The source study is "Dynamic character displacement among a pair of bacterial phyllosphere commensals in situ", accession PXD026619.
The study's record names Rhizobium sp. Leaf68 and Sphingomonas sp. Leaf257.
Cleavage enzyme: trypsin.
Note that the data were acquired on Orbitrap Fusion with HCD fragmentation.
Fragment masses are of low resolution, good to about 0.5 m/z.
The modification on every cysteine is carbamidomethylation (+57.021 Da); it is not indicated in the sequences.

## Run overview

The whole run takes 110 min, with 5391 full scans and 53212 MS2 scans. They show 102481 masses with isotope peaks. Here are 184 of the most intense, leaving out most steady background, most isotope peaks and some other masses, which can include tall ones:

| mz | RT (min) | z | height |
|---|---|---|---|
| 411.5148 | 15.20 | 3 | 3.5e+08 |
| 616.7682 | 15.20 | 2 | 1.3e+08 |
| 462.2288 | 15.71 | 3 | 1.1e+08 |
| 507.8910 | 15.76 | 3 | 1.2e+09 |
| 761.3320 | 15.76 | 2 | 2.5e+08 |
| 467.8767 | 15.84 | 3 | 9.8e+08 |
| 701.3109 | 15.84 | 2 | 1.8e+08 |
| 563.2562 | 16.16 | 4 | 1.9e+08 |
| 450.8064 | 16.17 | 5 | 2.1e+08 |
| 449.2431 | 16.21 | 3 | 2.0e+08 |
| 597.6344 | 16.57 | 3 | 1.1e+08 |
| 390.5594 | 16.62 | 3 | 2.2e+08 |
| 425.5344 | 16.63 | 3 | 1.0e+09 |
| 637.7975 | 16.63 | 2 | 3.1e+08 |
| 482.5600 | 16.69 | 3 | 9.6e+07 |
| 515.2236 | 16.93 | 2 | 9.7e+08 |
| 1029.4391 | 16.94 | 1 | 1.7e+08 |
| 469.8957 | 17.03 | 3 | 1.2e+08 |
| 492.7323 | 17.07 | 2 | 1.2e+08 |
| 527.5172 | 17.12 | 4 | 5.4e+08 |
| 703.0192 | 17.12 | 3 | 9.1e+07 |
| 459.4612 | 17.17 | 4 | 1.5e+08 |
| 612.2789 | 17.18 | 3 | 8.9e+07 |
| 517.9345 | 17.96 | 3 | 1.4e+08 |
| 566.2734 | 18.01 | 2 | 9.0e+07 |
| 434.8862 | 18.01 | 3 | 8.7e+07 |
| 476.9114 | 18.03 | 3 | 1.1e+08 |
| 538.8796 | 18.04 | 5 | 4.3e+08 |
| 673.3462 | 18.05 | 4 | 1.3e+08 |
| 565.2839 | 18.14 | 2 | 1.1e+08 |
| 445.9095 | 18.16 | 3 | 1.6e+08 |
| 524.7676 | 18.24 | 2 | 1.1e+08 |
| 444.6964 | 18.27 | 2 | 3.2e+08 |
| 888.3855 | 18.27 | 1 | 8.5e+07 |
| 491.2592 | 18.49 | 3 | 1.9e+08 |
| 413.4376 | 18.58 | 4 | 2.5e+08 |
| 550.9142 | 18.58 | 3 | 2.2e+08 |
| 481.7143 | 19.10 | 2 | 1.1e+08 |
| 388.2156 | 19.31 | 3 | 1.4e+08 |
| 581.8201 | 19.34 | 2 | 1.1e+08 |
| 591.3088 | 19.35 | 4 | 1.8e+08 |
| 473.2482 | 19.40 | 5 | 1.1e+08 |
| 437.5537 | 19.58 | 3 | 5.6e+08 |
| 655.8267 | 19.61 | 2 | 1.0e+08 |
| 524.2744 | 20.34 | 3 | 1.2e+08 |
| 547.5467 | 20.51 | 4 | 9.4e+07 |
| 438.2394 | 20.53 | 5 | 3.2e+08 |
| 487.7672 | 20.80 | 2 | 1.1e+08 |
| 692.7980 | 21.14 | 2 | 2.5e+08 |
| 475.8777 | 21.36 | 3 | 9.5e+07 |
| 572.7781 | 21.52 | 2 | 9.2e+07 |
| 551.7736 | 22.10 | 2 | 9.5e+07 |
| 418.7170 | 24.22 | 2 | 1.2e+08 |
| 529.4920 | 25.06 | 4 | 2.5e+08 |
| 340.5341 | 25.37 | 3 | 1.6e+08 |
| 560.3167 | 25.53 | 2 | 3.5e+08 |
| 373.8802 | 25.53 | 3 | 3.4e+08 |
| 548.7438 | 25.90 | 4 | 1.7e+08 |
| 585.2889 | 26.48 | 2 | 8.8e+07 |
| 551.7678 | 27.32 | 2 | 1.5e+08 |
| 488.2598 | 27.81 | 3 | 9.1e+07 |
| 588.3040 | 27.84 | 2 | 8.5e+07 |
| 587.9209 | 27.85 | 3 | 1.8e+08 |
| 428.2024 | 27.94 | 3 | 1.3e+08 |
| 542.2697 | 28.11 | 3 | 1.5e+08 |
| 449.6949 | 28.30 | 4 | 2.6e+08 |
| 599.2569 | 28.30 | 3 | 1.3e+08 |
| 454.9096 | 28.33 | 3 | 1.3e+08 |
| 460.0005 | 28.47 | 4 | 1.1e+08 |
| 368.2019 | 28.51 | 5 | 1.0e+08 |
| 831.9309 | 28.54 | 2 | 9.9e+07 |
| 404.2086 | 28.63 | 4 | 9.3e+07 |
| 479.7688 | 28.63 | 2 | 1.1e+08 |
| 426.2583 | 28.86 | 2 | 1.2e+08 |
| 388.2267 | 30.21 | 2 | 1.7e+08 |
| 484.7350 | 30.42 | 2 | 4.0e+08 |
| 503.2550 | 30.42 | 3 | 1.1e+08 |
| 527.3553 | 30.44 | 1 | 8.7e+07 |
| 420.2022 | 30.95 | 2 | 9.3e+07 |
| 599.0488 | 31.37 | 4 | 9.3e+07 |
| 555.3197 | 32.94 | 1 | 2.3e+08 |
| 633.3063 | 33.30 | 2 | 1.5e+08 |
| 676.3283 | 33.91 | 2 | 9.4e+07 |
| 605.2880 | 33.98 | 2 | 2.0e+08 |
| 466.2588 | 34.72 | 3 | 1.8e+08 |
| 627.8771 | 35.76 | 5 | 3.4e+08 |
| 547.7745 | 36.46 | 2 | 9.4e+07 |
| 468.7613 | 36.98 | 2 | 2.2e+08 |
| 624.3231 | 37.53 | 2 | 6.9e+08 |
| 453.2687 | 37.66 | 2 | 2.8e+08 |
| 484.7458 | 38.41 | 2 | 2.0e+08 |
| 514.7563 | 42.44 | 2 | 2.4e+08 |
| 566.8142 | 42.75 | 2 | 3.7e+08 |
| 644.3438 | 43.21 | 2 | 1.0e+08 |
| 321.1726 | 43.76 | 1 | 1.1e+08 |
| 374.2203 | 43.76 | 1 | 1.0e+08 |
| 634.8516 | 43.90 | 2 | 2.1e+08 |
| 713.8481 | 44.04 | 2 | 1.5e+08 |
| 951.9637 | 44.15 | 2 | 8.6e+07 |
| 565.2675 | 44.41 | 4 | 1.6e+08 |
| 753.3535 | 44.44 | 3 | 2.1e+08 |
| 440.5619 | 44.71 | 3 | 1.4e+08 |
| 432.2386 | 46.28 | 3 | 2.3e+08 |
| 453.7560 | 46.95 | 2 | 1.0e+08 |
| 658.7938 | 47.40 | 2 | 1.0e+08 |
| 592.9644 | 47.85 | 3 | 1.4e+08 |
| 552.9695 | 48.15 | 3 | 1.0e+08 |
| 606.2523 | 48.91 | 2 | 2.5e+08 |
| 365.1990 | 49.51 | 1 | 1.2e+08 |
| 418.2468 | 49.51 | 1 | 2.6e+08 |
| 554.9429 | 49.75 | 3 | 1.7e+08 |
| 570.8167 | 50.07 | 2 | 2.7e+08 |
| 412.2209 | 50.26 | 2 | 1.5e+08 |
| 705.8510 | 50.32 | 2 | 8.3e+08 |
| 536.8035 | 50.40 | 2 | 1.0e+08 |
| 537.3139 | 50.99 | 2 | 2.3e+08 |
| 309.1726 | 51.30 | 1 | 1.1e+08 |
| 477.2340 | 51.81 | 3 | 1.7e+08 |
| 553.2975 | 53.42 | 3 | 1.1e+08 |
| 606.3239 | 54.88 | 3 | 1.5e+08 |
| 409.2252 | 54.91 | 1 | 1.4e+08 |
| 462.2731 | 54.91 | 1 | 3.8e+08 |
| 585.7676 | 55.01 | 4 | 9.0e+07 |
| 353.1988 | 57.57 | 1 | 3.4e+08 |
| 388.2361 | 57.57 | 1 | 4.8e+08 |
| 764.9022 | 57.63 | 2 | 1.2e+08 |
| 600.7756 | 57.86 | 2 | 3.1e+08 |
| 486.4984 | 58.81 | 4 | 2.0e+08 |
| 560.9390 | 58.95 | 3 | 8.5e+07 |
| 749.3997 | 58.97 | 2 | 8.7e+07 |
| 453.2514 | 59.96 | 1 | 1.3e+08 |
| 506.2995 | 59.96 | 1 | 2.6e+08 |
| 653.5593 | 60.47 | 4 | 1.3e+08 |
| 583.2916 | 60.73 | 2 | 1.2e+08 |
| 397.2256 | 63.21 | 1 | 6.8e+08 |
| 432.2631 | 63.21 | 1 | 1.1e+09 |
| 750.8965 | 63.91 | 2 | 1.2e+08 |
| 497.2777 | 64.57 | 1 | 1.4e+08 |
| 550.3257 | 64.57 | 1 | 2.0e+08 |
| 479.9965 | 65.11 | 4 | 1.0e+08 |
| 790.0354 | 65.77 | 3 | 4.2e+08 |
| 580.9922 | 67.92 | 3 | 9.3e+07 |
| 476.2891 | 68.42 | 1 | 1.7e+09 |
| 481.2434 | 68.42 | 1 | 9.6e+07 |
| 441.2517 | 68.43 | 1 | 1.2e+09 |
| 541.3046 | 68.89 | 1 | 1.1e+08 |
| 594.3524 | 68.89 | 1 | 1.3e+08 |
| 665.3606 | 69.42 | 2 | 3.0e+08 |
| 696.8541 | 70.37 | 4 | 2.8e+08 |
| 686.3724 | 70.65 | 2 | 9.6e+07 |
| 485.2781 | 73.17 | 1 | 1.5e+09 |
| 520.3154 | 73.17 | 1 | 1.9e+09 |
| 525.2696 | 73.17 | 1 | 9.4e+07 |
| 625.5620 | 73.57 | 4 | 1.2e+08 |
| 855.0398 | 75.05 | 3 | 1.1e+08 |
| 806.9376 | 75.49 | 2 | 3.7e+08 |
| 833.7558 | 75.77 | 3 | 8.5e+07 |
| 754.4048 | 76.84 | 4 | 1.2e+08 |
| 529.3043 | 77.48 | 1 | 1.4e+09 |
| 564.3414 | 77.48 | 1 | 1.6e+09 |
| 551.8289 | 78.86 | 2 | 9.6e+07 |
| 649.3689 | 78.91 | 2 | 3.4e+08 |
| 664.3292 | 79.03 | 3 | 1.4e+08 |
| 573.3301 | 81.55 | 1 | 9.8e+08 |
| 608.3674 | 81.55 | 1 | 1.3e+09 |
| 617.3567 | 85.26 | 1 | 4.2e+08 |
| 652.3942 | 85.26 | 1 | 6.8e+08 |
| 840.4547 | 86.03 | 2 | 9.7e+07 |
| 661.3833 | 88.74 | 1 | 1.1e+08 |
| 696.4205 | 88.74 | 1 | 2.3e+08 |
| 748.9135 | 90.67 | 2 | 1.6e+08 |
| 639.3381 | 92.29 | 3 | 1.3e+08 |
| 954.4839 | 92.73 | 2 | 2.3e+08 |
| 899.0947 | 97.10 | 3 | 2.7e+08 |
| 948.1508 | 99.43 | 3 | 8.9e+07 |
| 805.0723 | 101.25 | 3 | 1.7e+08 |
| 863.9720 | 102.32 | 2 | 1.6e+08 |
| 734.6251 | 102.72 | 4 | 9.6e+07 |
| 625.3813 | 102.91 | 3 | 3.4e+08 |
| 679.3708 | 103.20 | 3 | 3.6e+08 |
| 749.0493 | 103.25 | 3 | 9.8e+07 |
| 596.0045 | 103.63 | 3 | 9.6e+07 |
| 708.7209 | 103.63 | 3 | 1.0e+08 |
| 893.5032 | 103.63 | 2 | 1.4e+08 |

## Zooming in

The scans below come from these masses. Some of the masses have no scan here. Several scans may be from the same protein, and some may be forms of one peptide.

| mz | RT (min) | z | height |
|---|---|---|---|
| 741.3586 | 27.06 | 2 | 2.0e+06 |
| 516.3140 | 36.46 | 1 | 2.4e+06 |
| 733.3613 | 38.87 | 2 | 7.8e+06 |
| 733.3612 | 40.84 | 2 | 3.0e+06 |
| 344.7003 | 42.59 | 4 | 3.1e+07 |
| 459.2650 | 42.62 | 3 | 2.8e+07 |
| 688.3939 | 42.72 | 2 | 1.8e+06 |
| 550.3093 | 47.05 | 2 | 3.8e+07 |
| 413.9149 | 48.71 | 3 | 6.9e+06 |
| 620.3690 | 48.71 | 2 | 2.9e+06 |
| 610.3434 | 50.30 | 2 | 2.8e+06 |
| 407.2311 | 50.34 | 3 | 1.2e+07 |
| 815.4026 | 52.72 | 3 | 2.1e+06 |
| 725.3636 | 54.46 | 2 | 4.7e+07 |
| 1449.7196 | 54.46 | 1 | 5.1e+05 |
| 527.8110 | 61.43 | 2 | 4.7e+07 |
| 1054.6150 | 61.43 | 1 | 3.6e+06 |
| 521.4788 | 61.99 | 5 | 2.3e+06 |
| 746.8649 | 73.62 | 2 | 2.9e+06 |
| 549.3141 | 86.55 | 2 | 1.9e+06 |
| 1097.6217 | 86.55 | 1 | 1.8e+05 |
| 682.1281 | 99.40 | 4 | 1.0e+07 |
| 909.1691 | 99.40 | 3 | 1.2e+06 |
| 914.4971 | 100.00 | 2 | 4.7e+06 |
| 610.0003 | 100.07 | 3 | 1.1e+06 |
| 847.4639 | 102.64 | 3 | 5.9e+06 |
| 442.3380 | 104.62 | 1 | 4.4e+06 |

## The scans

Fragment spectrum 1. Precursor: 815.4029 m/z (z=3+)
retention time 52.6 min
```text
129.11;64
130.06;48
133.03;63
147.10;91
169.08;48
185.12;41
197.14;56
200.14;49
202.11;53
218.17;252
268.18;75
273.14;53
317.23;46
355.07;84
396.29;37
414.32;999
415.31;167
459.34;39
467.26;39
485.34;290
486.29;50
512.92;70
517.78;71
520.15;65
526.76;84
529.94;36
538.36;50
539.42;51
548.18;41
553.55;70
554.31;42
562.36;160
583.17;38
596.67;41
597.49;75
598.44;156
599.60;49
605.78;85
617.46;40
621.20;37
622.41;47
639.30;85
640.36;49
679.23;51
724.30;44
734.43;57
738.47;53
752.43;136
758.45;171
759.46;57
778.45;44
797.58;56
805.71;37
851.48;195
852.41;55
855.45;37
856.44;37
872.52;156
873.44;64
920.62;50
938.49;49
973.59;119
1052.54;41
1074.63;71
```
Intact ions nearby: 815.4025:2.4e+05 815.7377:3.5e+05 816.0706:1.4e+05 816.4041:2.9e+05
Assigned peaks:
147.10,y1 +K
218.17,y2 +A
317.23,y3 +V
414.32,y4 +P
485.34,y5 +A
598.44,y6 +L
758.45,y7 +C
872.52,y8 +N
973.59,y9 +T
1074.63,y10 +T
797.58,y15^2+
538.36,b5
639.30,b6 +T
752.43,b7 +I
851.48,b8 +V
938.49,b9 +S
1052.54,b10 +N
526.76,b10^2+
562.36,b11^2+ +A
605.78,b12^2+ +S
129.11,y1-18
200.14,y2-18
396.29,y4-18
855.45,y8-17
197.14,b2-18
268.18,b3-18
734.43,b7-18
415.31,y4 isotope
486.29,y5 isotope
599.60,y6 isotope
759.46,y7 isotope
852.41,b8 isotope
873.44,y8 isotope
Suggested sequence: LTADHTIVSNASCTTNCLAPVAK
Posterior probability: 0.99
From: Glyceraldehyde-3-phosphate dehydrogenase (gapA, A0A147J2A9, Sphingomonas sanguinis)

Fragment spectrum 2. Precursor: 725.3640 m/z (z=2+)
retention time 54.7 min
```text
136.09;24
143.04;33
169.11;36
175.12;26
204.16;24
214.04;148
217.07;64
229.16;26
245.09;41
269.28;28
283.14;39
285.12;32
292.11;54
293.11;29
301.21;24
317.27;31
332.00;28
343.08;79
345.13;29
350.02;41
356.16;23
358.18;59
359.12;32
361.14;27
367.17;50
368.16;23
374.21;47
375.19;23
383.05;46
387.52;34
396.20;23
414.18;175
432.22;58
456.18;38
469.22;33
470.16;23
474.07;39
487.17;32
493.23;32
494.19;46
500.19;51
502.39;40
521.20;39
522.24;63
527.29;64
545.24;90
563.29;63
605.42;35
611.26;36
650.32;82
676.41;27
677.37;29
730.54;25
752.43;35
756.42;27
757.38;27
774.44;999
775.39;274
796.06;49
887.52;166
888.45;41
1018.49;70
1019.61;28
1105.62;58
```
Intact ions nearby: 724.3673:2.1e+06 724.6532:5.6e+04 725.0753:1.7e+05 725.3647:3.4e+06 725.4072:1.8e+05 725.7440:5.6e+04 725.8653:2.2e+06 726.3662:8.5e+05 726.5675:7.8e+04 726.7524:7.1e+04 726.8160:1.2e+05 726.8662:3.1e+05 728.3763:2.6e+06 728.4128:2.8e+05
Assigned peaks:
175.12,y1 +R
374.21,y4 +GAA
677.37,y7 +TTT
774.44,y8 +P
887.52,y9 +I
1018.49,y10 +M
1105.62,y11 +S
143.04,b2 +AA
214.04,b3 +A
345.13,b4 +M
432.22,b5 +S
563.29,b6 +M
676.41,b7 +I
229.16,y2-17
756.42,y8-18
757.38,y8-17
414.18,b5-18
545.24,b6-18
775.39,y8 isotope
888.45,y9 isotope
1019.61,y10 isotope
Suggested sequence: AAAMSMIPTTTGAAR
Posterior probability: 0.99
From: Glyceraldehyde-3-phosphate dehydrogenase (gapA, A0A147J2A9, Sphingomonas sanguinis)

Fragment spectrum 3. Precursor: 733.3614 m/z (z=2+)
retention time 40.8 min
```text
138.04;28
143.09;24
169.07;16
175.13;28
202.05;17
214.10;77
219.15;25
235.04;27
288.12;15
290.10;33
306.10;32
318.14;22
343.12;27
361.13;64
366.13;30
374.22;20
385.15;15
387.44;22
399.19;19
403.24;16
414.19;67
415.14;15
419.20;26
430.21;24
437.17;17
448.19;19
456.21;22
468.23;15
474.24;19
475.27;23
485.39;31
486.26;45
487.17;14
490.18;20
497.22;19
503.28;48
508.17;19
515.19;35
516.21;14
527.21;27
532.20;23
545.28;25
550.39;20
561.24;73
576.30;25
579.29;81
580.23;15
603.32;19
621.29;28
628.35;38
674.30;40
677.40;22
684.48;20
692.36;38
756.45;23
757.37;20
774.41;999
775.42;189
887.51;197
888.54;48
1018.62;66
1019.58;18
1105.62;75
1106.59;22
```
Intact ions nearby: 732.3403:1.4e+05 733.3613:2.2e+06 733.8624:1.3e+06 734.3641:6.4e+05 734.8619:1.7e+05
Relative to scan 2, this peptide measures about 15.99 Da heavier. Recurring here: that scan's b3, y1, y4, y7, y8, y9, y10 and y11. Shifted by that mass: scan 2's b4 to 361.13, b6 to 579.29, b7 to 692.36.
Assigned peaks:
175.13,y1 +R
374.22,y4 +GAA
475.27,y5 +T
576.30,y6 +T
677.40,y7 +T
774.41,y8 +P
887.51,y9 +I
1018.62,y10 +M
1105.62,y11 +S
143.09,b2 +AA
214.10,b3 +A
361.13,b4 +M[Oxidation]
579.29,b6 +SM
692.36,b7 +I
756.45,y8-18
343.12,b4-18
430.21,b5-18
561.24,b6-18
674.30,b7-18
580.23,b6 isotope
775.42,y8 isotope
888.54,y9 isotope
1019.58,y10 isotope
1106.59,y11 isotope
Suggested sequence: AAAM[Oxidation]SMIPTTTGAAR
Posterior probability: 0.99
From: Glyceraldehyde-3-phosphate dehydrogenase (gapA, A0A147J2A9, Sphingomonas sanguinis)

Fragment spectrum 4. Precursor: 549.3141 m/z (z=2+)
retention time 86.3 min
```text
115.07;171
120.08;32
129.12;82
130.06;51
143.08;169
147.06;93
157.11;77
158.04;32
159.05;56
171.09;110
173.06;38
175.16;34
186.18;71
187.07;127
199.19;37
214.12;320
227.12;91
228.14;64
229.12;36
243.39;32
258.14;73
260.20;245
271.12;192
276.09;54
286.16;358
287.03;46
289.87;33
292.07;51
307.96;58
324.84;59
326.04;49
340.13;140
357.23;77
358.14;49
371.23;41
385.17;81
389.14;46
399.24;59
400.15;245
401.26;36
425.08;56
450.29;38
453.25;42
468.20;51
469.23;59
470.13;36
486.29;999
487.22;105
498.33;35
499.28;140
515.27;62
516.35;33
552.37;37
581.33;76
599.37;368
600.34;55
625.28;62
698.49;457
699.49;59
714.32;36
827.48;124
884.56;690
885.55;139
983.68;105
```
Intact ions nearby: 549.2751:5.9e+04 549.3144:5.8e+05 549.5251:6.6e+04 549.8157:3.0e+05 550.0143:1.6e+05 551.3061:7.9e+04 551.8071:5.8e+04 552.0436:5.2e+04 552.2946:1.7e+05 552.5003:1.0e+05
Assigned peaks:
147.06,y1 +K
260.20,y2 +L
389.14,y3 +E
486.29,y4 +P
599.37,y5 +L
698.49,y6 +V
827.48,y7 +E
884.56,y8 +G
983.68,y9 +V
115.07,b1 +[Carbamyl]-A
214.12,b2 +V
271.12,b3 +G
400.15,b4 +E
499.28,b5 +V
129.12,y1-18
371.23,y3-18
468.20,y4-18
469.23,y4-17
581.33,y5-18
186.18,a2
401.26,b4 isotope
487.22,y4 isotope
600.34,y5 isotope
699.49,y6 isotope
885.55,y8 isotope
Suggested sequence: [Carbamyl]-AVGEVLPELK
Posterior probability: 0.90
From: Glyceraldehyde-3-phosphate dehydrogenase (gapA, A0A147J2A9, Sphingomonas sanguinis)

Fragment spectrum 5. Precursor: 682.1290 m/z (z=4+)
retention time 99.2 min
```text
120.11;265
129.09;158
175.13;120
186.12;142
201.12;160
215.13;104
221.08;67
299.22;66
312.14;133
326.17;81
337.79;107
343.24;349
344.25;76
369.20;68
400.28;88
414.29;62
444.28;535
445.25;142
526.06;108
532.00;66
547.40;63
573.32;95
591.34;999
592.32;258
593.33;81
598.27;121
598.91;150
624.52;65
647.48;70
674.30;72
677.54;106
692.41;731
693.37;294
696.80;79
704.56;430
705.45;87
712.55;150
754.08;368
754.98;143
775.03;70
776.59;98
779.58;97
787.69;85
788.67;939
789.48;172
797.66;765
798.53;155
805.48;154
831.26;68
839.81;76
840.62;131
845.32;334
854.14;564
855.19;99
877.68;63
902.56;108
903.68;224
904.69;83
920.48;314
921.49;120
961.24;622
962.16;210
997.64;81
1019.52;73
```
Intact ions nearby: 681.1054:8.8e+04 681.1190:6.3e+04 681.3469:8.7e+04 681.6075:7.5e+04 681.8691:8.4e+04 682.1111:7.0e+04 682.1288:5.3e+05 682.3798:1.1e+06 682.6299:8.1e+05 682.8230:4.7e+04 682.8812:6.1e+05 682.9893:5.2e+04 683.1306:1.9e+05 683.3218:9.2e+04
Assigned peaks:
175.13,y1 +R
343.24,y3 +PA
444.28,y4 +T
591.34,y5 +F
692.41,y6 +T
805.48,y7 +L
920.48,y8 +D
1019.52,y9 +V
186.12,b2 +GK
299.22,b3 +L
414.29,b4 +D
997.64,b10
598.27,b12^2+ +PT
704.56,b14^2+ +PD
754.08,b15^2+ +V
797.66,b16^2+ +S
532.00,b16^3+
854.14,b17^2+ +L
903.68,b18^2+ +V
961.24,b19^2+ +D
712.55,b21^3+ +LT
326.17,y3-17
573.32,y5-18
674.30,y6-18
902.56,y8-18
788.67,b16-18^2+
120.11,immonium F
445.25,y4 isotope
592.32,y5 isotope
693.37,y6 isotope
921.49,y8 isotope
Suggested sequence: GKLDGSAIRVPTPDVSLVDLTFTPAR
Posterior probability: 0.99
From: Glyceraldehyde-3-phosphate dehydrogenase (gapA, A0A147J2A9, Sphingomonas sanguinis)

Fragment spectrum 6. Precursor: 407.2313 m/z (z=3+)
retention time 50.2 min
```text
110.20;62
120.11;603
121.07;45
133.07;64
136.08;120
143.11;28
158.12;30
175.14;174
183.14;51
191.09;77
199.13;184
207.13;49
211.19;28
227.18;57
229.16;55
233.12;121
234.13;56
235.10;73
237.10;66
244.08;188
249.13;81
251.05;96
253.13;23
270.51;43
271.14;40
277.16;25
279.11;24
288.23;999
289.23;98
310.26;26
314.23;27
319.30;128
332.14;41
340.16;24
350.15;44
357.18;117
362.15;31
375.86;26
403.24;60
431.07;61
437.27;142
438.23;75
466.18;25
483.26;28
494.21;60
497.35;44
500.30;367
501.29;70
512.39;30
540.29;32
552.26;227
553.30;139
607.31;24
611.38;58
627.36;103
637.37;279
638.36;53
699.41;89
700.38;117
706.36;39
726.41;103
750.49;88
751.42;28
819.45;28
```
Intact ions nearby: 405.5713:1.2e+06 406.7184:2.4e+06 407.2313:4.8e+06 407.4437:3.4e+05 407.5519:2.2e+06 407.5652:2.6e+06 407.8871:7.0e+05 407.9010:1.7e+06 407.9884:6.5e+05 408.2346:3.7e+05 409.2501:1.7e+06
Assigned peaks:
175.14,y1 +R
288.23,y2 +L
403.24,y3 +D
500.30,y4 +P
637.37,y5 +H
319.30,y5^2+
750.49,y6 +I
375.86,y6^2+
497.35,y8^2+ +DQ
227.18,b2 +IL
158.12,y1-17
483.26,y4-17
199.13,a2
314.23,a3
251.05,y6^3+ or y4^2+
110.20,immonium H
501.29,y4 isotope
638.36,y5 isotope
751.42,y6 isotope
Suggested sequence: ILDQIHPDLR
Posterior probability: 0.99
From: Glyceraldehyde-3-phosphate dehydrogenase (gapA, A0A147J2A9, Sphingomonas sanguinis)

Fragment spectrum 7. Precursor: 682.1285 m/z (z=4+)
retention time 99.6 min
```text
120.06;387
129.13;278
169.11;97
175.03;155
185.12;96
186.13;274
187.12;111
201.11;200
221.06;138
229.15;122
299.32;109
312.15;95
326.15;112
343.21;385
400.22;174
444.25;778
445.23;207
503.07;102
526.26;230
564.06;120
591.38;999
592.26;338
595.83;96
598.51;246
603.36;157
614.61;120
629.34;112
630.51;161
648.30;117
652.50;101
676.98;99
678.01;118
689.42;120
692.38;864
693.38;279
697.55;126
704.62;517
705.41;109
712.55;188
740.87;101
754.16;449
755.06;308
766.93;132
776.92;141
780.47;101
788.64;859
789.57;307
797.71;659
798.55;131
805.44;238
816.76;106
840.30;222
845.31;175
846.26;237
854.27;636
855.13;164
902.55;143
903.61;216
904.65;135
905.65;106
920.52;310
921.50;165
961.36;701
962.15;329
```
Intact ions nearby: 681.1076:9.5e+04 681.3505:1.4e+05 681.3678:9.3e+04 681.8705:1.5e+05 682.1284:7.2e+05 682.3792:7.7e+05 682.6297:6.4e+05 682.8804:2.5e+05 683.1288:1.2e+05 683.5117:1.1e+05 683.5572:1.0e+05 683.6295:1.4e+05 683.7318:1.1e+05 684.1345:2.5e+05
Same precursor as scan 5 and at about the same time. The peaks in common include scan 5's b19^2+, y1, y3, y4, y5, y6, y7 and y8.
Assigned peaks:
175.03,y1 +R
343.21,y3 +PA
444.25,y4 +T
591.38,y5 +F
692.38,y6 +T
805.44,y7 +L
920.52,y8 +D
816.76,y15^2+
186.13,b2 +GK
299.32,b3 +L
629.34,b7
598.51,b12^2+
704.62,b14^2+ +PD
754.16,b15^2+ +V
797.71,b16^2+ +S
854.27,b17^2+ +L
903.61,b18^2+ +V
961.36,b19^2+ +D
229.15,y2-17
326.15,y3-17
169.11,b2-17
788.64,b16-18^2+
120.06,immonium F
445.23,y4 isotope
592.26,y5 isotope
693.38,y6 isotope
921.50,y8 isotope
Suggested sequence: GKLDGSAIRVPTPDVSLVDLTFTPAR
Posterior probability: 0.99
From: Glyceraldehyde-3-phosphate dehydrogenase (gapA, A0A147J2A9, Sphingomonas sanguinis)

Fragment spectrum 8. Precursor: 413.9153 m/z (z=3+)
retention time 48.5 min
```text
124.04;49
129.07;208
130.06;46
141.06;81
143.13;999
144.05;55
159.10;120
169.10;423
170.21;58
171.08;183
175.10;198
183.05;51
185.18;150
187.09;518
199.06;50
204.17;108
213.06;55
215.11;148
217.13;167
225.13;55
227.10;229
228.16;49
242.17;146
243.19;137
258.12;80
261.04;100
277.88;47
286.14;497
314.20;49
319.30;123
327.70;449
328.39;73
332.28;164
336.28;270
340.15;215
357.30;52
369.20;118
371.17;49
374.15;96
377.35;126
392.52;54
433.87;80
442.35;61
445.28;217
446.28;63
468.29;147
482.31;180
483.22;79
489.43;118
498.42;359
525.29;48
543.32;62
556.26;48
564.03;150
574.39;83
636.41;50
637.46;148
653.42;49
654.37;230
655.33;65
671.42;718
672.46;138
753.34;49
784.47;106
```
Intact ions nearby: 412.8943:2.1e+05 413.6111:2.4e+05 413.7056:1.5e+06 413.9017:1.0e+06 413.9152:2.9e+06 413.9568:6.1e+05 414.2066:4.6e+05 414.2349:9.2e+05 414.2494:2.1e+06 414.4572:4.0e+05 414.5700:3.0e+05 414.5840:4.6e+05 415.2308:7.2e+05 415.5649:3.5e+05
Assigned peaks:
204.17,y2 +GK
332.28,y3 +K
445.28,y4 +L
574.39,y5 +E
671.42,y6 +P
336.28,y6^2+
784.47,y7 +L
442.35,y8^2+ +V
171.08,b2 +AV
129.07,y1-18
187.09,y2-17
314.20,y3-18
556.26,y5-18
653.42,y6-18
143.13,a2
446.28,y4 isotope
672.46,y6 isotope
Suggested sequence: AVGEVLPELKGK
Posterior probability: 0.99
From: Glyceraldehyde-3-phosphate dehydrogenase (gapA, A0A147J2A9, Sphingomonas sanguinis)

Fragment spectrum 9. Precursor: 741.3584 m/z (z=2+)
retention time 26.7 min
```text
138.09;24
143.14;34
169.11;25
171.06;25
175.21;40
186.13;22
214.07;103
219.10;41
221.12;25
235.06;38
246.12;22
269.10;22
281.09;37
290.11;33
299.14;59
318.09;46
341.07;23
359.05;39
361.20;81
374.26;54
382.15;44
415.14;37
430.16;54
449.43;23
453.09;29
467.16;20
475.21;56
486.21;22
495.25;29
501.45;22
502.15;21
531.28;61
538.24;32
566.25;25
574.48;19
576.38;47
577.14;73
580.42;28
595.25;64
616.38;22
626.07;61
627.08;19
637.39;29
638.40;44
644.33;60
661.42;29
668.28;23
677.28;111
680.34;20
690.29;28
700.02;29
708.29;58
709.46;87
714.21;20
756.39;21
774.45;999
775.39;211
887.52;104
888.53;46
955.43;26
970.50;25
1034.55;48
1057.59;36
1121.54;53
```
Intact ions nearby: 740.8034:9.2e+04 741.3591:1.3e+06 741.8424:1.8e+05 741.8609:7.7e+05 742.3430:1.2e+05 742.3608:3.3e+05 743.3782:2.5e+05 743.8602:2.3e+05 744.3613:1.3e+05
Relative to scan 3, the neutral mass is about 15.99 Da heavier. Recurring here: scan 3's b4, y1, y4, y5, y6, y7, y8 and y9. Moved by the same mass: scan 3's b6 to 595.25, b7 to 708.29, y10 to 1034.55, y11 to 1121.54.
Assigned peaks:
175.21,y1 +R
246.12,y2 +A
374.26,y4 +GA
475.21,y5 +T
576.38,y6 +T
677.28,y7 +T
774.45,y8 +P
887.52,y9 +I
1034.55,y10 +M[Oxidation]
1121.54,y11 +S
143.14,b2 +AA
214.07,b3 +A
361.20,b4 +M[Oxidation]
595.25,b6 +SM[Oxidation]
708.29,b7 +I
756.39,y8-18
430.16,b5-18
577.14,b6-18
690.29,b7-18
186.13,a3
680.34,a7
775.39,y8 isotope
Suggested sequence: AAAM[Oxidation]SM[Oxidation]IPTTTGAAR
Posterior probability: 0.99
From: Glyceraldehyde-3-phosphate dehydrogenase (gapA, A0A147J2A9, Sphingomonas sanguinis)

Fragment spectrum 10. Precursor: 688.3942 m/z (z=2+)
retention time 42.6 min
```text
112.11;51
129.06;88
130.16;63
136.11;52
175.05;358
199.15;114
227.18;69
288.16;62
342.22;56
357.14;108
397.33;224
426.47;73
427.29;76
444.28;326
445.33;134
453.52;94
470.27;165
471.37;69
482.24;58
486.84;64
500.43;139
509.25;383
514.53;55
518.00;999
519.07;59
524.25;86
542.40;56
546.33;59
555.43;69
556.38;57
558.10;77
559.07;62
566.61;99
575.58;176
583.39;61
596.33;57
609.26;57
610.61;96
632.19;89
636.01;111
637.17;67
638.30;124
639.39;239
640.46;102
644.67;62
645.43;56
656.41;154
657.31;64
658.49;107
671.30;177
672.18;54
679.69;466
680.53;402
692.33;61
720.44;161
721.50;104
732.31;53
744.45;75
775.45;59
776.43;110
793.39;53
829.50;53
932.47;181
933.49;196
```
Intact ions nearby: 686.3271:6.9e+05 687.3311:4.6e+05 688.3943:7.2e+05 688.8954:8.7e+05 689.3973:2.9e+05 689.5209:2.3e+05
Compared with scan 6, the neutral mass is about 156.10 Da heavier. The peaks in common include scan 6's b2 and y1. Moved by the same mass, divided by the ion's charge: that scan's y2 to 444.28 (y3 here), y4 to 656.41 (y5 here), y5 to 793.39 (y6 here), y5^2+ to 397.33 (y6^2+ here), y8^2+ to 575.58 (y9^2+ here).
Assigned peaks:
175.05,y1 +R
444.28,y3 +LR
656.41,y5 +PD
793.39,y6 +H
397.33,y6^2+
518.00,y8^2+ +QI
575.58,y9^2+ +D
632.19,y10^2+ +L
227.18,b2 +IL
342.22,b3 +D
470.27,b4 +Q
583.39,b5 +I
720.44,b6 +H
932.47,b8 +PD
427.29,y3-17
542.40,y4-17
638.30,y5-18
639.39,y5-17
775.45,y6-18
776.43,y6-17
199.15,a2
555.43,a5
679.69,prec-18^2+
445.33,y3 isotope
471.37,b4 isotope
640.46,y5-17 isotope
657.31,y5 isotope
Suggested sequence: ILDQIHPDLRR
Posterior probability: 0.99
From: Glyceraldehyde-3-phosphate dehydrogenase (gapA, A0A147J2A9, Sphingomonas sanguinis)

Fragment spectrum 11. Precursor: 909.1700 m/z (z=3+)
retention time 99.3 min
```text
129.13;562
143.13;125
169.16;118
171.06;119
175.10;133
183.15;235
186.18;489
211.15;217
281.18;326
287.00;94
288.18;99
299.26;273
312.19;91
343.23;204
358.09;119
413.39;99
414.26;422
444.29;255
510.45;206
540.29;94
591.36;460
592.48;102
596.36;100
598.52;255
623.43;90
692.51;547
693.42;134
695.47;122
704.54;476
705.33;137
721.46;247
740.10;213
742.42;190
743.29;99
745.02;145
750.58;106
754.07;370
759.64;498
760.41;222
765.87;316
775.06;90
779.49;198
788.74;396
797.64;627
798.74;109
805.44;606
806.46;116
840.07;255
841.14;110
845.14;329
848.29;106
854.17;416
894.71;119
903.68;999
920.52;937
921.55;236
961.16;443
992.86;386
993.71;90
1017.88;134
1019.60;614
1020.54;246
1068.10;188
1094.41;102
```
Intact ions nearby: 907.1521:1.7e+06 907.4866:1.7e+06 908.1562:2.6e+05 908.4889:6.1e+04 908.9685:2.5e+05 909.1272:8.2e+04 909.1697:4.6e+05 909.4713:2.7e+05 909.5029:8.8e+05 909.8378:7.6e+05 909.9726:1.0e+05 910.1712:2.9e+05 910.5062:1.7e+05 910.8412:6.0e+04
Same neutral mass as scan 5, in a different charge state and at about the same time. The peaks in common include scan 5's y1, y3, y4, y5, y6, y7, y8 and y9.
Assigned peaks:
175.10,y1 +R
343.23,y3 +PA
444.29,y4 +T
591.36,y5 +F
692.51,y6 +T
805.44,y7 +L
920.52,y8 +D
1019.60,y9 +V
510.45,y9^2+
765.87,y14^2+
992.86,y18^2+
186.18,b2 +GK
299.26,b3 +L
414.26,b4 +D
742.42,b8
598.52,b12^2+
704.54,b14^2+ +PD
754.07,b15^2+ +V
797.64,b16^2+ +S
854.17,b17^2+ +L
903.68,b18^2+ +V
961.16,b19^2+ +D
1017.88,b20^2+ +L
1068.10,b21^2+ +T
169.16,b2-17
540.29,b6-18
695.47,b14-18^2+
745.02,b15-18^2+
894.71,b18-18^2+
592.48,y5 isotope
693.42,y6 isotope
743.29,b8 isotope
806.46,y7 isotope
921.55,y8 isotope
1020.54,y9 isotope
Suggested sequence: GKLDGSAIRVPTPDVSLVDLTFTPAR
Posterior probability: 0.99
From: Glyceraldehyde-3-phosphate dehydrogenase (gapA, A0A147J2A9, Sphingomonas sanguinis)

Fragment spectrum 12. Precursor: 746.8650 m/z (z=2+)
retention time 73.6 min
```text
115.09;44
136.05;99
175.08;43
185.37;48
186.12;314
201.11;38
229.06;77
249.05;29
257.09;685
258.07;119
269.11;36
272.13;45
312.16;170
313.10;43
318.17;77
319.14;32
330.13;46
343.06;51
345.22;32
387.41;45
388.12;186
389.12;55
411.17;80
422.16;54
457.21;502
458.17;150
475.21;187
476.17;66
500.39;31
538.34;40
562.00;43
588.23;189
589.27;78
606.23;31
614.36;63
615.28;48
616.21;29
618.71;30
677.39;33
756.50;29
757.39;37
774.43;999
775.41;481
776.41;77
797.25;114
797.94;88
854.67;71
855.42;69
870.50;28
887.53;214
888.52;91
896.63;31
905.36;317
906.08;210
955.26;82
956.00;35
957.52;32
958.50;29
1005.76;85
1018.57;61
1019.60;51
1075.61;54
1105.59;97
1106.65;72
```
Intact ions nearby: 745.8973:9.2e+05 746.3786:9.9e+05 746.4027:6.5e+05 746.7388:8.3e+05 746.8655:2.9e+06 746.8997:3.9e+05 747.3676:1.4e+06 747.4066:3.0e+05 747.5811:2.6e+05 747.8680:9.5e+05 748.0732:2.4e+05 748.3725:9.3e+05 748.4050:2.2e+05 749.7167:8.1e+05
Relative to scan 2, the neutral mass is about 43.00 Da heavier. The peaks in common include scan 2's y1, y7, y8, y9 and y11. Moved by the same mass: scan 2's b2 to 186.12, b3 to 257.09, b4 to 388.12, b6 to 606.23.
Assigned peaks:
175.08,y1 +R
677.39,y7
774.43,y8 +P
887.53,y9 +I
1105.59,y11 +SM
115.09,b1 +[Carbamyl]-A
186.12,b2 +A
257.09,b3 +A
388.12,b4 +M
606.23,b6 +SM
756.50,y8-18
757.39,y8-17
870.50,y9-17
457.21,b5-18
588.23,b6-18
475.21,b5 or y5
389.12,b4 isotope
458.17,b5-18 isotope
775.41,y8 isotope
888.52,y9 isotope
1106.65,y11 isotope
Suggested sequence: [Carbamyl]-AAAMSMIPTTTGAAR
Posterior probability: 0.90
From: Glyceraldehyde-3-phosphate dehydrogenase (gapA, A0A147J2A9, Sphingomonas sanguinis)

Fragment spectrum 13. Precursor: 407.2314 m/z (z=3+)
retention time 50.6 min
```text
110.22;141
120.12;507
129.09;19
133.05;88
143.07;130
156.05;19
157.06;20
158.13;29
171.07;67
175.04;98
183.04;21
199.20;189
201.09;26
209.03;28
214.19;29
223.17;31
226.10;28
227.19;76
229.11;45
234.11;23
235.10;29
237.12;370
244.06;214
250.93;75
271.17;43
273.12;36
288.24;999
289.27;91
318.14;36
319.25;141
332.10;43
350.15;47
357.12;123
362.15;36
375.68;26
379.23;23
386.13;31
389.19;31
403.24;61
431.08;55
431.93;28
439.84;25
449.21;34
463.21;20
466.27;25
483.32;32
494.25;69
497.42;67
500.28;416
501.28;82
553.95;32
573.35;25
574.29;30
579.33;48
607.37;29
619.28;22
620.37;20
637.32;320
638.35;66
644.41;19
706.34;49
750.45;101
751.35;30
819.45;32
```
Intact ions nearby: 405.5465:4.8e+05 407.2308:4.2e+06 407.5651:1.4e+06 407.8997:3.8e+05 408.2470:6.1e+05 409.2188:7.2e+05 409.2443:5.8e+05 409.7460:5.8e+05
The same precursor as scan 6 and at about the same time. The peaks in common include scan 6's y2, y3, y4, y5, y5^2+, y6, y6^2+ and y8^2+.
Assigned peaks:
175.04,y1 +R
288.24,y2 +L
403.24,y3 +D
500.28,y4 +P
637.32,y5 +H
319.25,y5^2+
750.45,y6 +I
375.68,y6^2+
439.84,y7^2+ +Q
497.42,y8^2+ +D
553.95,y9^2+ +L
227.19,b2 +IL
158.13,y1-17
271.17,y2-17
199.20,a2
110.22,immonium H
501.28,y4 isotope
638.35,y5 isotope
751.35,y6 isotope
Suggested sequence: ILDQIHPDLR
Posterior probability: 0.99
From: Glyceraldehyde-3-phosphate dehydrogenase (gapA, A0A147J2A9, Sphingomonas sanguinis)

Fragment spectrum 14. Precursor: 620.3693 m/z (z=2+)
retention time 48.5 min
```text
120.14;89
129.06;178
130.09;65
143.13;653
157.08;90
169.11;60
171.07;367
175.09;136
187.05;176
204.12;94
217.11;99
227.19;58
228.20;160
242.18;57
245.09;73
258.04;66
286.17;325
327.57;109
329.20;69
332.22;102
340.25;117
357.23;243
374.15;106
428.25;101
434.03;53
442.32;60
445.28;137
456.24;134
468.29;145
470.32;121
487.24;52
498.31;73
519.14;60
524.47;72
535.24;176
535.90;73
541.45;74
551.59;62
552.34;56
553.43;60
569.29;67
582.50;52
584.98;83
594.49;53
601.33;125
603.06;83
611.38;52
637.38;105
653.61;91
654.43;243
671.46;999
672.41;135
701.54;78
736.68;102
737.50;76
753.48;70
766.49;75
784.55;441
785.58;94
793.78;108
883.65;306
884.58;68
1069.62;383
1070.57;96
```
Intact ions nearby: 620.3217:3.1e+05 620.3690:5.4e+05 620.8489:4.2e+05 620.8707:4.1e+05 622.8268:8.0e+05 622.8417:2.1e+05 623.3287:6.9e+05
The same neutral mass as scan 8, in a different charge state and at about the same time. Recurring here: that scan's b2, y2, y3, y4, y6, y7 and y8^2+.
Assigned peaks:
204.12,y2 +GK
332.22,y3 +K
445.28,y4 +L
671.46,y6 +PE
784.55,y7 +L
883.65,y8 +V
442.32,y8^2+
1069.62,y10 +GE
584.98,y11^2+ +V
171.07,b2 +AV
228.20,b3 +G
357.23,b4 +E
456.24,b5 +V
569.29,b6 +L
129.06,y1-18
654.43,y6-17
766.49,y7-18
143.13,a2
329.20,a4
428.25,a5
541.45,a6
611.38,prec-18^2+
672.41,y6 isotope
785.58,y7 isotope
884.58,y8 isotope
1070.57,y10 isotope
Suggested sequence: AVGEVLPELKGK
Posterior probability: 0.99
From: Glyceraldehyde-3-phosphate dehydrogenase (gapA, A0A147J2A9, Sphingomonas sanguinis)

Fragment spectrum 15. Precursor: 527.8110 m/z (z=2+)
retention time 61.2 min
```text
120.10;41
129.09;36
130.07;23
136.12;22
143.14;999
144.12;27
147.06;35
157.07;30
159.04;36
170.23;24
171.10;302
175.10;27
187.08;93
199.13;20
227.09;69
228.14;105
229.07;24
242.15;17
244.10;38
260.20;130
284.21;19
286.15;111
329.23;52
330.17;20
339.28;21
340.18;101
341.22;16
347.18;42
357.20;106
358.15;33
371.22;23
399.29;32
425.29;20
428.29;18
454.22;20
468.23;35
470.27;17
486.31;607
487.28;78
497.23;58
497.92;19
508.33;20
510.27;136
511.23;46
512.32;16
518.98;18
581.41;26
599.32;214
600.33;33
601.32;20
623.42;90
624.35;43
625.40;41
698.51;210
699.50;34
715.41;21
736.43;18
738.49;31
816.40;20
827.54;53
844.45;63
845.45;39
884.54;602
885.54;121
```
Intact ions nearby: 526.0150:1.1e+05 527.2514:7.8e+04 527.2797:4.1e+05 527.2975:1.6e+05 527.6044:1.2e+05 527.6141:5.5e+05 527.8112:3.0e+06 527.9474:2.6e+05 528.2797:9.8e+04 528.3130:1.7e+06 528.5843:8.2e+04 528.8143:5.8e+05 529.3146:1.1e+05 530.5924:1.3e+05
Compared with scan 4, this peptide measures about 43.01 Da lighter. Recurring here: scan 4's y1, y2, y4, y5, y6, y7 and y8. Shifted by that mass: that scan's b2 to 171.10, b3 to 228.14, b4 to 357.20.
Assigned peaks:
147.06,y1 +K
260.20,y2 +L
486.31,y4 +PE
599.32,y5 +L
698.51,y6 +V
827.54,y7 +E
884.54,y8 +G
171.10,b2 +AV
228.14,b3 +G
357.20,b4 +E
129.09,y1-18
371.22,y3-18
468.23,y4-18
581.41,y5-18
339.28,b4-18
340.18,b4-17
143.14,a2
329.23,a4
358.15,b4 isotope
487.28,y4 isotope
600.33,y5 isotope
699.50,y6 isotope
885.54,y8 isotope
Suggested sequence: AVGEVLPELK
Posterior probability: 0.99
From: Glyceraldehyde-3-phosphate dehydrogenase (gapA, A0A147J2A9, Sphingomonas sanguinis)

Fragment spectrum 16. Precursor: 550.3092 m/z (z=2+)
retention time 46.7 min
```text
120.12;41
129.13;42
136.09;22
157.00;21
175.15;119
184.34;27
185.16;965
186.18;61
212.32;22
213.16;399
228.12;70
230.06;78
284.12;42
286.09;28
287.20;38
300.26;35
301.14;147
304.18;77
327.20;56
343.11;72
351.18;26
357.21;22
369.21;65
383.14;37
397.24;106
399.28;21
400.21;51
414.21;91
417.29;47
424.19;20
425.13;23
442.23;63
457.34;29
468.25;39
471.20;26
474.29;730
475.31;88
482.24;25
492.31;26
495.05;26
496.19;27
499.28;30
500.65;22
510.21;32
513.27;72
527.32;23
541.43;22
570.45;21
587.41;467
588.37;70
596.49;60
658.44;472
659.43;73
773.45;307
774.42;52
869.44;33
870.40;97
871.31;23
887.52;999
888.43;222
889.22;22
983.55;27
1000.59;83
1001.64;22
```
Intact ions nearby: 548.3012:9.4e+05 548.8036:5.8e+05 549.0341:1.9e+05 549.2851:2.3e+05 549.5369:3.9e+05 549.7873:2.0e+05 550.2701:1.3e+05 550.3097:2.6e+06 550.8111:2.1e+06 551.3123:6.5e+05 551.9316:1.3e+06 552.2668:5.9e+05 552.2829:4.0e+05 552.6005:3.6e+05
Assigned peaks:
175.15,y1 +R
304.18,y2 +E
417.29,y3 +I
474.29,y4 +G
587.41,y5 +I
658.44,y6 +A
773.45,y7 +D
887.52,y8 +N
1000.59,y9 +L
213.16,b2 +VL
327.20,b3 +N
442.23,b4 +D
513.27,b5 +A
287.20,y2-17
399.28,y3-18
400.21,y3-17
457.34,y4-17
570.45,y5-17
869.44,y8-18
870.40,y8-17
983.55,y9-17
424.19,b4-18
496.19,b5-17
185.16,a2
414.21,a4
475.31,y4 isotope
588.37,y5 isotope
659.43,y6 isotope
774.42,y7 isotope
871.31,y8-17 isotope
888.43,y8 isotope
1001.64,y9 isotope
Suggested sequence: VLNDAIGIER
Posterior probability: 0.99
From: Glyceraldehyde-3-phosphate dehydrogenase (gapA, A0A147J2A9, Sphingomonas sanguinis)

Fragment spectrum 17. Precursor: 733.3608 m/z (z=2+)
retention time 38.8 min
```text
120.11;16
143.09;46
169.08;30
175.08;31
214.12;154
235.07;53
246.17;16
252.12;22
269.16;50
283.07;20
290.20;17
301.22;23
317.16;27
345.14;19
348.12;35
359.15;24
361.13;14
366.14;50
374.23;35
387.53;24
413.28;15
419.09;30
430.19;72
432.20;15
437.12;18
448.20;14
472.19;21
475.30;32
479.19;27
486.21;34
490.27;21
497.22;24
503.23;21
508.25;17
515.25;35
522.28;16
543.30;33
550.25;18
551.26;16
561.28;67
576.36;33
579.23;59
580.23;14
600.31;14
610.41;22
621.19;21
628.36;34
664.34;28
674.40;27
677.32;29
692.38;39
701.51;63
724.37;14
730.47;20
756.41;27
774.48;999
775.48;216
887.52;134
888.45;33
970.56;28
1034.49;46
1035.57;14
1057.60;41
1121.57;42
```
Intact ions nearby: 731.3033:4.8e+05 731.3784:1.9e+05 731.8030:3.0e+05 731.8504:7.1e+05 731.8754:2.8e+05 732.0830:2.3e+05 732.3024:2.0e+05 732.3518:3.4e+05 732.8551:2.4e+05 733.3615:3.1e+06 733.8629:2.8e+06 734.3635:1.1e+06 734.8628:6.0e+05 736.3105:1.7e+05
The same precursor as scan 3, but 2 min earlier. A modification may sit on another residue here, which would move the fragments between the two sites. Recurring here: that scan's b7, y1, y4, y5, y6, y7, y8 and y9.
Assigned peaks:
175.08,y1 +R
246.17,y2 +A
374.23,y4 +GA
475.30,y5 +T
576.36,y6 +T
677.32,y7 +T
774.48,y8 +P
887.52,y9 +I
1034.49,y10 +M[Oxidation]
143.09,b2 +AA
214.12,b3 +A
345.14,b4 +M
432.20,b5 +S
579.23,b6 +M[Oxidation]
692.38,b7 +I
756.41,y8-18
674.40,b7-18
664.34,a7
580.23,b6 isotope
775.48,y8 isotope
888.45,y9 isotope
1035.57,y10 isotope
Suggested sequence: AAAMSM[Oxidation]IPTTTGAAR
Posterior probability: 0.95
From: Glyceraldehyde-3-phosphate dehydrogenase (gapA, A0A147J2A9, Sphingomonas sanguinis)

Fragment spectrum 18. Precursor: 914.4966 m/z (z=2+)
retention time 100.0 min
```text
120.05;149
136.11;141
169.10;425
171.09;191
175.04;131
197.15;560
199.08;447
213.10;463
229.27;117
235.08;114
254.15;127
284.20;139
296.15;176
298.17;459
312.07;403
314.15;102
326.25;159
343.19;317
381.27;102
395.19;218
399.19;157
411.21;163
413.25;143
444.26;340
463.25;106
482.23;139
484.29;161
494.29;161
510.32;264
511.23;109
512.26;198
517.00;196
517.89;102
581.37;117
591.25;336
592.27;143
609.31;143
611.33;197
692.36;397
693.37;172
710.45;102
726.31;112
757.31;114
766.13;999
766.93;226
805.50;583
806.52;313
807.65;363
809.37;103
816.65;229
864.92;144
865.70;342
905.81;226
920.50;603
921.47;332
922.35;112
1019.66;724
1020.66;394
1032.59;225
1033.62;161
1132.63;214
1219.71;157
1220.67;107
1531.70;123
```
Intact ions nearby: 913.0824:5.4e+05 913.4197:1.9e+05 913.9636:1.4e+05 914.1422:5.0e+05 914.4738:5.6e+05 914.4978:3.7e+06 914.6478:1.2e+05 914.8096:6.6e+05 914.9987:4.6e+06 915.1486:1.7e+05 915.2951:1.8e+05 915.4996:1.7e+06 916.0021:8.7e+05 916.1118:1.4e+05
Relative to scan 7, this peptide measures about 897.51 Da lighter. The peaks in common include scan 7's y1, y3, y4, y5, y6, y7, y8 and y15^2+.
Assigned peaks:
175.04,y1 +R
343.19,y3 +PA
444.26,y4 +T
591.25,y5 +F
692.36,y6 +T
805.50,y7 +L
920.50,y8 +D
1019.66,y9 +V
1132.63,y10 +L
1219.71,y11 +S
766.13,y14^2+ +PDV
816.65,y15^2+ +T
864.92,y16^2+ +P
197.15,b2 +VP
298.17,b3 +T
395.19,b4 +P
609.31,b6 +DV
809.37,b8 +SL
326.25,y3-17
169.10,a2
482.23,a5
581.37,a6
510.32,b5 or y9^2+
905.81,prec-18^2+
120.05,immonium F
592.27,y5 isotope
693.37,y6 isotope
806.52,y7 isotope
921.47,y8 isotope
1020.66,y9 isotope
1220.67,y11 isotope
Suggested sequence: VPTPDVSLVDLTFTPAR
Posterior probability: 0.99
From: Glyceraldehyde-3-phosphate dehydrogenase (gapA, A0A147J2A9, Sphingomonas sanguinis)

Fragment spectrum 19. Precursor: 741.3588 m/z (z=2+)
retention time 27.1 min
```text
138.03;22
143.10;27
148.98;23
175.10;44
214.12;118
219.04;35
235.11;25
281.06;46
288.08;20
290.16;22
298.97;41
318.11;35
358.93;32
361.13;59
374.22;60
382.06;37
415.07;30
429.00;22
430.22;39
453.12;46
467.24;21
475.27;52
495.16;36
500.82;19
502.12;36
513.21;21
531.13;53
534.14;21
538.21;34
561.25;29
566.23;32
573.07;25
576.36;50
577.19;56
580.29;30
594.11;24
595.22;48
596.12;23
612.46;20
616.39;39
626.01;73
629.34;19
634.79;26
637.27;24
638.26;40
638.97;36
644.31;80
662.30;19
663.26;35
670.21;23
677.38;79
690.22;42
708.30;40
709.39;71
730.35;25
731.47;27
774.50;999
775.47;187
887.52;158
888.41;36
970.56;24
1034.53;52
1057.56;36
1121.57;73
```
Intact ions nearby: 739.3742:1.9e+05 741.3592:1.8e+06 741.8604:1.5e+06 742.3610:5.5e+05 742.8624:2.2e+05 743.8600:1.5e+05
Same precursor as scan 9 and at about the same time. Recurring here: scan 9's y4, y5, y6, y7, y8, y9, y10 and y11.
Assigned peaks:
175.10,y1 +R
374.22,y4 +GAA
475.27,y5 +T
576.36,y6 +T
677.38,y7 +T
774.50,y8 +P
887.52,y9 +I
1034.53,y10 +M[Oxidation]
1121.57,y11 +S
561.25,y11^2+
634.79,y12^2+ +M[Oxidation]
143.10,b2 +AA
214.12,b3 +A
361.13,b4 +M[Oxidation]
595.22,b6 +SM[Oxidation]
708.30,b7 +I
430.22,b5-18
577.19,b6-18
690.22,b7-18
596.12,b6 isotope
775.47,y8 isotope
Suggested sequence: AAAM[Oxidation]SM[Oxidation]IPTTTGAAR
Posterior probability: 0.99
From: Glyceraldehyde-3-phosphate dehydrogenase (gapA, A0A147J2A9, Sphingomonas sanguinis)

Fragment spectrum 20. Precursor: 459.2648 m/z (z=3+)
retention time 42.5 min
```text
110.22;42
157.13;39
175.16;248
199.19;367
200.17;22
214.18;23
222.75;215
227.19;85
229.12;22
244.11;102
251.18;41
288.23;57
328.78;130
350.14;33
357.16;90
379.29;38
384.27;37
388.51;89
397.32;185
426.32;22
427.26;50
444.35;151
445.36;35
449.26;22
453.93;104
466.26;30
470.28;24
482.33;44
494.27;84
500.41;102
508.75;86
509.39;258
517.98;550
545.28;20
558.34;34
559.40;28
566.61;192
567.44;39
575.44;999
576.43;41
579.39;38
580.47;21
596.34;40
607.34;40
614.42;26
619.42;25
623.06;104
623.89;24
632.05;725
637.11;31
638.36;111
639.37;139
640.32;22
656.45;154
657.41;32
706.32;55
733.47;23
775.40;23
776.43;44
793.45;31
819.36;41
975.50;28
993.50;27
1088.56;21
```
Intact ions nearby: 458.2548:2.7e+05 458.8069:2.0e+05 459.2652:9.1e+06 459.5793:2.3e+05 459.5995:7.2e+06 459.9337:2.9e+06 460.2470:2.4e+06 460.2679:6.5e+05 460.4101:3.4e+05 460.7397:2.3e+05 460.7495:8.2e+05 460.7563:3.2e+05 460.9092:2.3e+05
Same neutral mass as scan 10, at another charge and at about the same time. Shared peaks include scan 10's y1, y3, y5, y6, y6^2+, y8^2+, y9^2+ and y10^2+.
Assigned peaks:
175.16,y1 +R
444.35,y3 +LR
222.75,y3^2+
656.45,y5 +PD
328.78,y5^2+
793.45,y6 +H
397.32,y6^2+
453.93,y7^2+ +I
517.98,y8^2+ +Q
575.44,y9^2+ +D
632.05,y10^2+ +L
227.19,b2 +IL
470.28,b4 +DQ
426.32,y3-18
427.26,y3-17
638.36,y5-18
639.37,y5-17
388.51,y6-18^2+
508.75,y8-18^2+
566.61,y9-18^2+
623.06,y10-18^2+
199.19,a2
110.22,immonium H
445.36,y3 isotope
640.32,y5-17 isotope
657.41,y5 isotope
Suggested sequence: ILDQIHPDLRR
Posterior probability: 0.99
From: Glyceraldehyde-3-phosphate dehydrogenase (gapA, A0A147J2A9, Sphingomonas sanguinis)

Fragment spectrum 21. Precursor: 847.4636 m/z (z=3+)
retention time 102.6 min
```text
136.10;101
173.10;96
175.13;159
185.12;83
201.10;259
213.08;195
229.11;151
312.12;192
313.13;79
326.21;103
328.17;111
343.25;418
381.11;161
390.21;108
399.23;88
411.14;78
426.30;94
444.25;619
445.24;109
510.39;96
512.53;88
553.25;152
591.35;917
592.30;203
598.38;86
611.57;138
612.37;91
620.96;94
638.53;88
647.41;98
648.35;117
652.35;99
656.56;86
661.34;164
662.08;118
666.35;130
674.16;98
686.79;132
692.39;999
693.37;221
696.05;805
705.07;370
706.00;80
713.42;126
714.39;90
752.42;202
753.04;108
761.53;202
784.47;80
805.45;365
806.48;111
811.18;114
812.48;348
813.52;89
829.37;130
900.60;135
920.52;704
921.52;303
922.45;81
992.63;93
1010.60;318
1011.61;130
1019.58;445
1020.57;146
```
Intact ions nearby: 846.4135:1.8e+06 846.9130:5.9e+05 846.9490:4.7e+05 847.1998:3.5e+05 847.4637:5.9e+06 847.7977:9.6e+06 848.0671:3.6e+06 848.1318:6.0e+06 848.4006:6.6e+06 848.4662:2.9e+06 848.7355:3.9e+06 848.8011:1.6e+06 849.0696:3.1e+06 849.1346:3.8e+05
Compared with scan 7, this peptide measures about 185.12 Da lighter. Recurring here: scan 7's y1, y3, y5, y6, y7 and y8. Shifted by that mass, divided by the ion's charge: that scan's b15^2+ to 661.34 (b13^2+ here), b16^2+ to 705.07 (b14^2+ here), b17^2+ to 761.53 (b15^2+ here), b18^2+ to 811.18 (b16^2+ here).
Assigned peaks:
175.13,y1 +R
343.25,y3 +PA
591.35,y5 +FT
692.39,y6 +T
805.45,y7 +L
920.52,y8 +D
1019.58,y9 +V
510.39,y9^2+
229.11,b2 +LD
713.42,b7
812.48,b8 +V
1010.60,b10 +PT
661.34,b13^2+ +PDV
705.07,b14^2+ +S
761.53,b15^2+ +L
811.18,b16^2+ +V
326.21,y3-17
652.35,b13-18^2+
696.05,b14-18^2+
201.10,a2
784.47,a8
426.30,y4-18 or b5-18
444.25,y4 or b5
752.42,b15-18^2+ or y21^3+
992.63,y18^2+ or b10-18
592.30,y5 isotope
693.37,y6 isotope
806.48,y7 isotope
813.52,b8 isotope
921.52,y8 isotope
1011.61,b10 isotope
1020.57,y9 isotope
Suggested sequence: LDGSAIRVPTPDVSLVDLTFTPAR
Posterior probability: 0.99
From: Glyceraldehyde-3-phosphate dehydrogenase (gapA, A0A147J2A9, Sphingomonas sanguinis)

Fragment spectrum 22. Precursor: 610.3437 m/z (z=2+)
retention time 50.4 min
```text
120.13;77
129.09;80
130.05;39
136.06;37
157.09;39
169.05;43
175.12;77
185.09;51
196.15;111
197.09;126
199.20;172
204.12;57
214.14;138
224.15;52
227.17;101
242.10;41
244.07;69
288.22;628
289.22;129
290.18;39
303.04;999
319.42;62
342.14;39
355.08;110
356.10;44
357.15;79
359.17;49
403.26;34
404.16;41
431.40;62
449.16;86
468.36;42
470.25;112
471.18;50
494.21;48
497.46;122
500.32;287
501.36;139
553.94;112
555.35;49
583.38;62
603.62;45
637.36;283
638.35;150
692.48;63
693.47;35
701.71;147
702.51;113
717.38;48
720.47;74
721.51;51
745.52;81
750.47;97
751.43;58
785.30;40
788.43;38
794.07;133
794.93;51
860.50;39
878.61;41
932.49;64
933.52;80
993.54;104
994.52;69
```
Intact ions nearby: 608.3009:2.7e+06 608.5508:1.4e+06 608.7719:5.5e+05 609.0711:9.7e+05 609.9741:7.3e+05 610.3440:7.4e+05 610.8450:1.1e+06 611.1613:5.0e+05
The same neutral mass as scan 13, at another charge and at about the same time. The peaks in common include that scan's y1, y2, y3, y4, y5, y6, y8^2+ and y9^2+.
Assigned peaks:
175.12,y1 +R
288.22,y2 +L
403.26,y3 +D
500.32,y4 +P
637.36,y5 +H
750.47,y6 +I
878.61,y7 +Q
993.54,y8 +D
497.46,y8^2+
553.94,y9^2+ +L
227.17,b2 +IL
342.14,b3 +D
470.25,b4 +Q
583.38,b5 +I
720.47,b6 +H
932.49,b8 +PD
157.09,y1-18
860.50,y7-18
199.20,a2
555.35,a5
692.48,a6
638.35,y5 isotope
751.43,y6 isotope
994.52,y8 isotope
Suggested sequence: ILDQIHPDLR
Posterior probability: 0.99
From: Glyceraldehyde-3-phosphate dehydrogenase (gapA, A0A147J2A9, Sphingomonas sanguinis)

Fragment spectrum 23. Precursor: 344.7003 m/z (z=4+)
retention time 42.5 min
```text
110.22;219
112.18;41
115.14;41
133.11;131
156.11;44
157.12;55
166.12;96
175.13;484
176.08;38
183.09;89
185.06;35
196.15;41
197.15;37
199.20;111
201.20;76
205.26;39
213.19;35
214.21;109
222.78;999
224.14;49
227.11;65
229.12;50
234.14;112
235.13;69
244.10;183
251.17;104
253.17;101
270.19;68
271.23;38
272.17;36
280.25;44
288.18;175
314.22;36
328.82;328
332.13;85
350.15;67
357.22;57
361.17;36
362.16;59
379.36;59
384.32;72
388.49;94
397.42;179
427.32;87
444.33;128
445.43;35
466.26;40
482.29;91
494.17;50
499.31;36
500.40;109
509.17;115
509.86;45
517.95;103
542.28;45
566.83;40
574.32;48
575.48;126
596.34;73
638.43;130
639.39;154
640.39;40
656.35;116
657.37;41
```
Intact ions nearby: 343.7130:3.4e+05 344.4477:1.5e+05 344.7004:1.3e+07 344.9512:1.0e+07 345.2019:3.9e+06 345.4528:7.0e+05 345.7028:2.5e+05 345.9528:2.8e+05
Same neutral mass as scan 20, in a different charge state and at about the same time. Recurring here: that scan's y1, y3, y3^2+, y5, y5^2+, y6^2+, y8^2+ and y9^2+.
Assigned peaks:
175.13,y1 +R
166.12,y2^2+ +R
444.33,y3 +L
222.78,y3^2+
656.35,y5 +PD
328.82,y5^2+
397.42,y6^2+ +H
517.95,y8^2+ +QI
575.48,y9^2+ +D
227.11,b2 +IL
427.32,y3-17
199.20,a2
110.22,immonium H
445.43,y3 isotope
657.37,y5 isotope
Suggested sequence: ILDQIHPDLRR
Posterior probability: 0.99
From: Glyceraldehyde-3-phosphate dehydrogenase (gapA, A0A147J2A9, Sphingomonas sanguinis)

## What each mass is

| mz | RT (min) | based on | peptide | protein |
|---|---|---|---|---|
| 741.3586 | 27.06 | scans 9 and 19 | AAAM[Oxidation]SM[Oxidation]IPTTTGAAR | gapA |
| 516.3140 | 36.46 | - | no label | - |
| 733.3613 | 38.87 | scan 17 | AAAMSM[Oxidation]IPTTTGAAR | gapA |
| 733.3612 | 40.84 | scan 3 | AAAM[Oxidation]SMIPTTTGAAR | gapA |
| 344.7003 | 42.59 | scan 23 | ILDQIHPDLRR | gapA |
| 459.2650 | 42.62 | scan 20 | ILDQIHPDLRR | gapA |
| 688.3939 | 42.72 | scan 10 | ILDQIHPDLRR | gapA |
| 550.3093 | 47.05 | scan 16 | VLNDAIGIER | gapA |
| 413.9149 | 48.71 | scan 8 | AVGEVLPELKGK | gapA |
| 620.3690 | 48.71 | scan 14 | AVGEVLPELKGK | gapA |
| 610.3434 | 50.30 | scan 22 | ILDQIHPDLR | gapA |
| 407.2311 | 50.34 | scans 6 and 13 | ILDQIHPDLR | gapA |
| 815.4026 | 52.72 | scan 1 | LTADHTIVSNASCTTNCLAPVAK | gapA |
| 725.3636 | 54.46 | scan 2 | AAAMSMIPTTTGAAR | gapA |
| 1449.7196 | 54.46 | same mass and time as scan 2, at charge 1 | AAAMSMIPTTTGAAR | gapA |
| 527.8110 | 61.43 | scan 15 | AVGEVLPELK | gapA |
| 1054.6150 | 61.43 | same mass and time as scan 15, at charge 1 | AVGEVLPELK | gapA |
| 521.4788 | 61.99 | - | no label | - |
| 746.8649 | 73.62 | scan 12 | [Carbamyl]-AAAMSMIPTTTGAAR | gapA |
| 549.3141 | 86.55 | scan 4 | [Carbamyl]-AVGEVLPELK | gapA |
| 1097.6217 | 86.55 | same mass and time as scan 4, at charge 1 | [Carbamyl]-AVGEVLPELK | gapA |
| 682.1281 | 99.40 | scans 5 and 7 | GKLDGSAIRVPTPDVSLVDLTFTPAR | gapA |
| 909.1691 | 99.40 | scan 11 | GKLDGSAIRVPTPDVSLVDLTFTPAR | gapA |
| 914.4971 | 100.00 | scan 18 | VPTPDVSLVDLTFTPAR | gapA |
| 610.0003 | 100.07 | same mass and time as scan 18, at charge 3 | VPTPDVSLVDLTFTPAR | gapA |
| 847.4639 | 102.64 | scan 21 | LDGSAIRVPTPDVSLVDLTFTPAR | gapA |
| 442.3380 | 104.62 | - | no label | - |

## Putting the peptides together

- Scans 1, 2, 3, 4, 5, 6, 7, 8, 9, 10, 11, 12, 13, 14, 15, 16, 17, 18, 19, 20, 21, 22 and 23: 10 peptides of Glyceraldehyde-3-phosphate dehydrogenase (gapA, A0A147J2A9, Sphingomonas sanguinis). These scans cover residues 141-173, 188-198 and 201-251 of its 336 residues.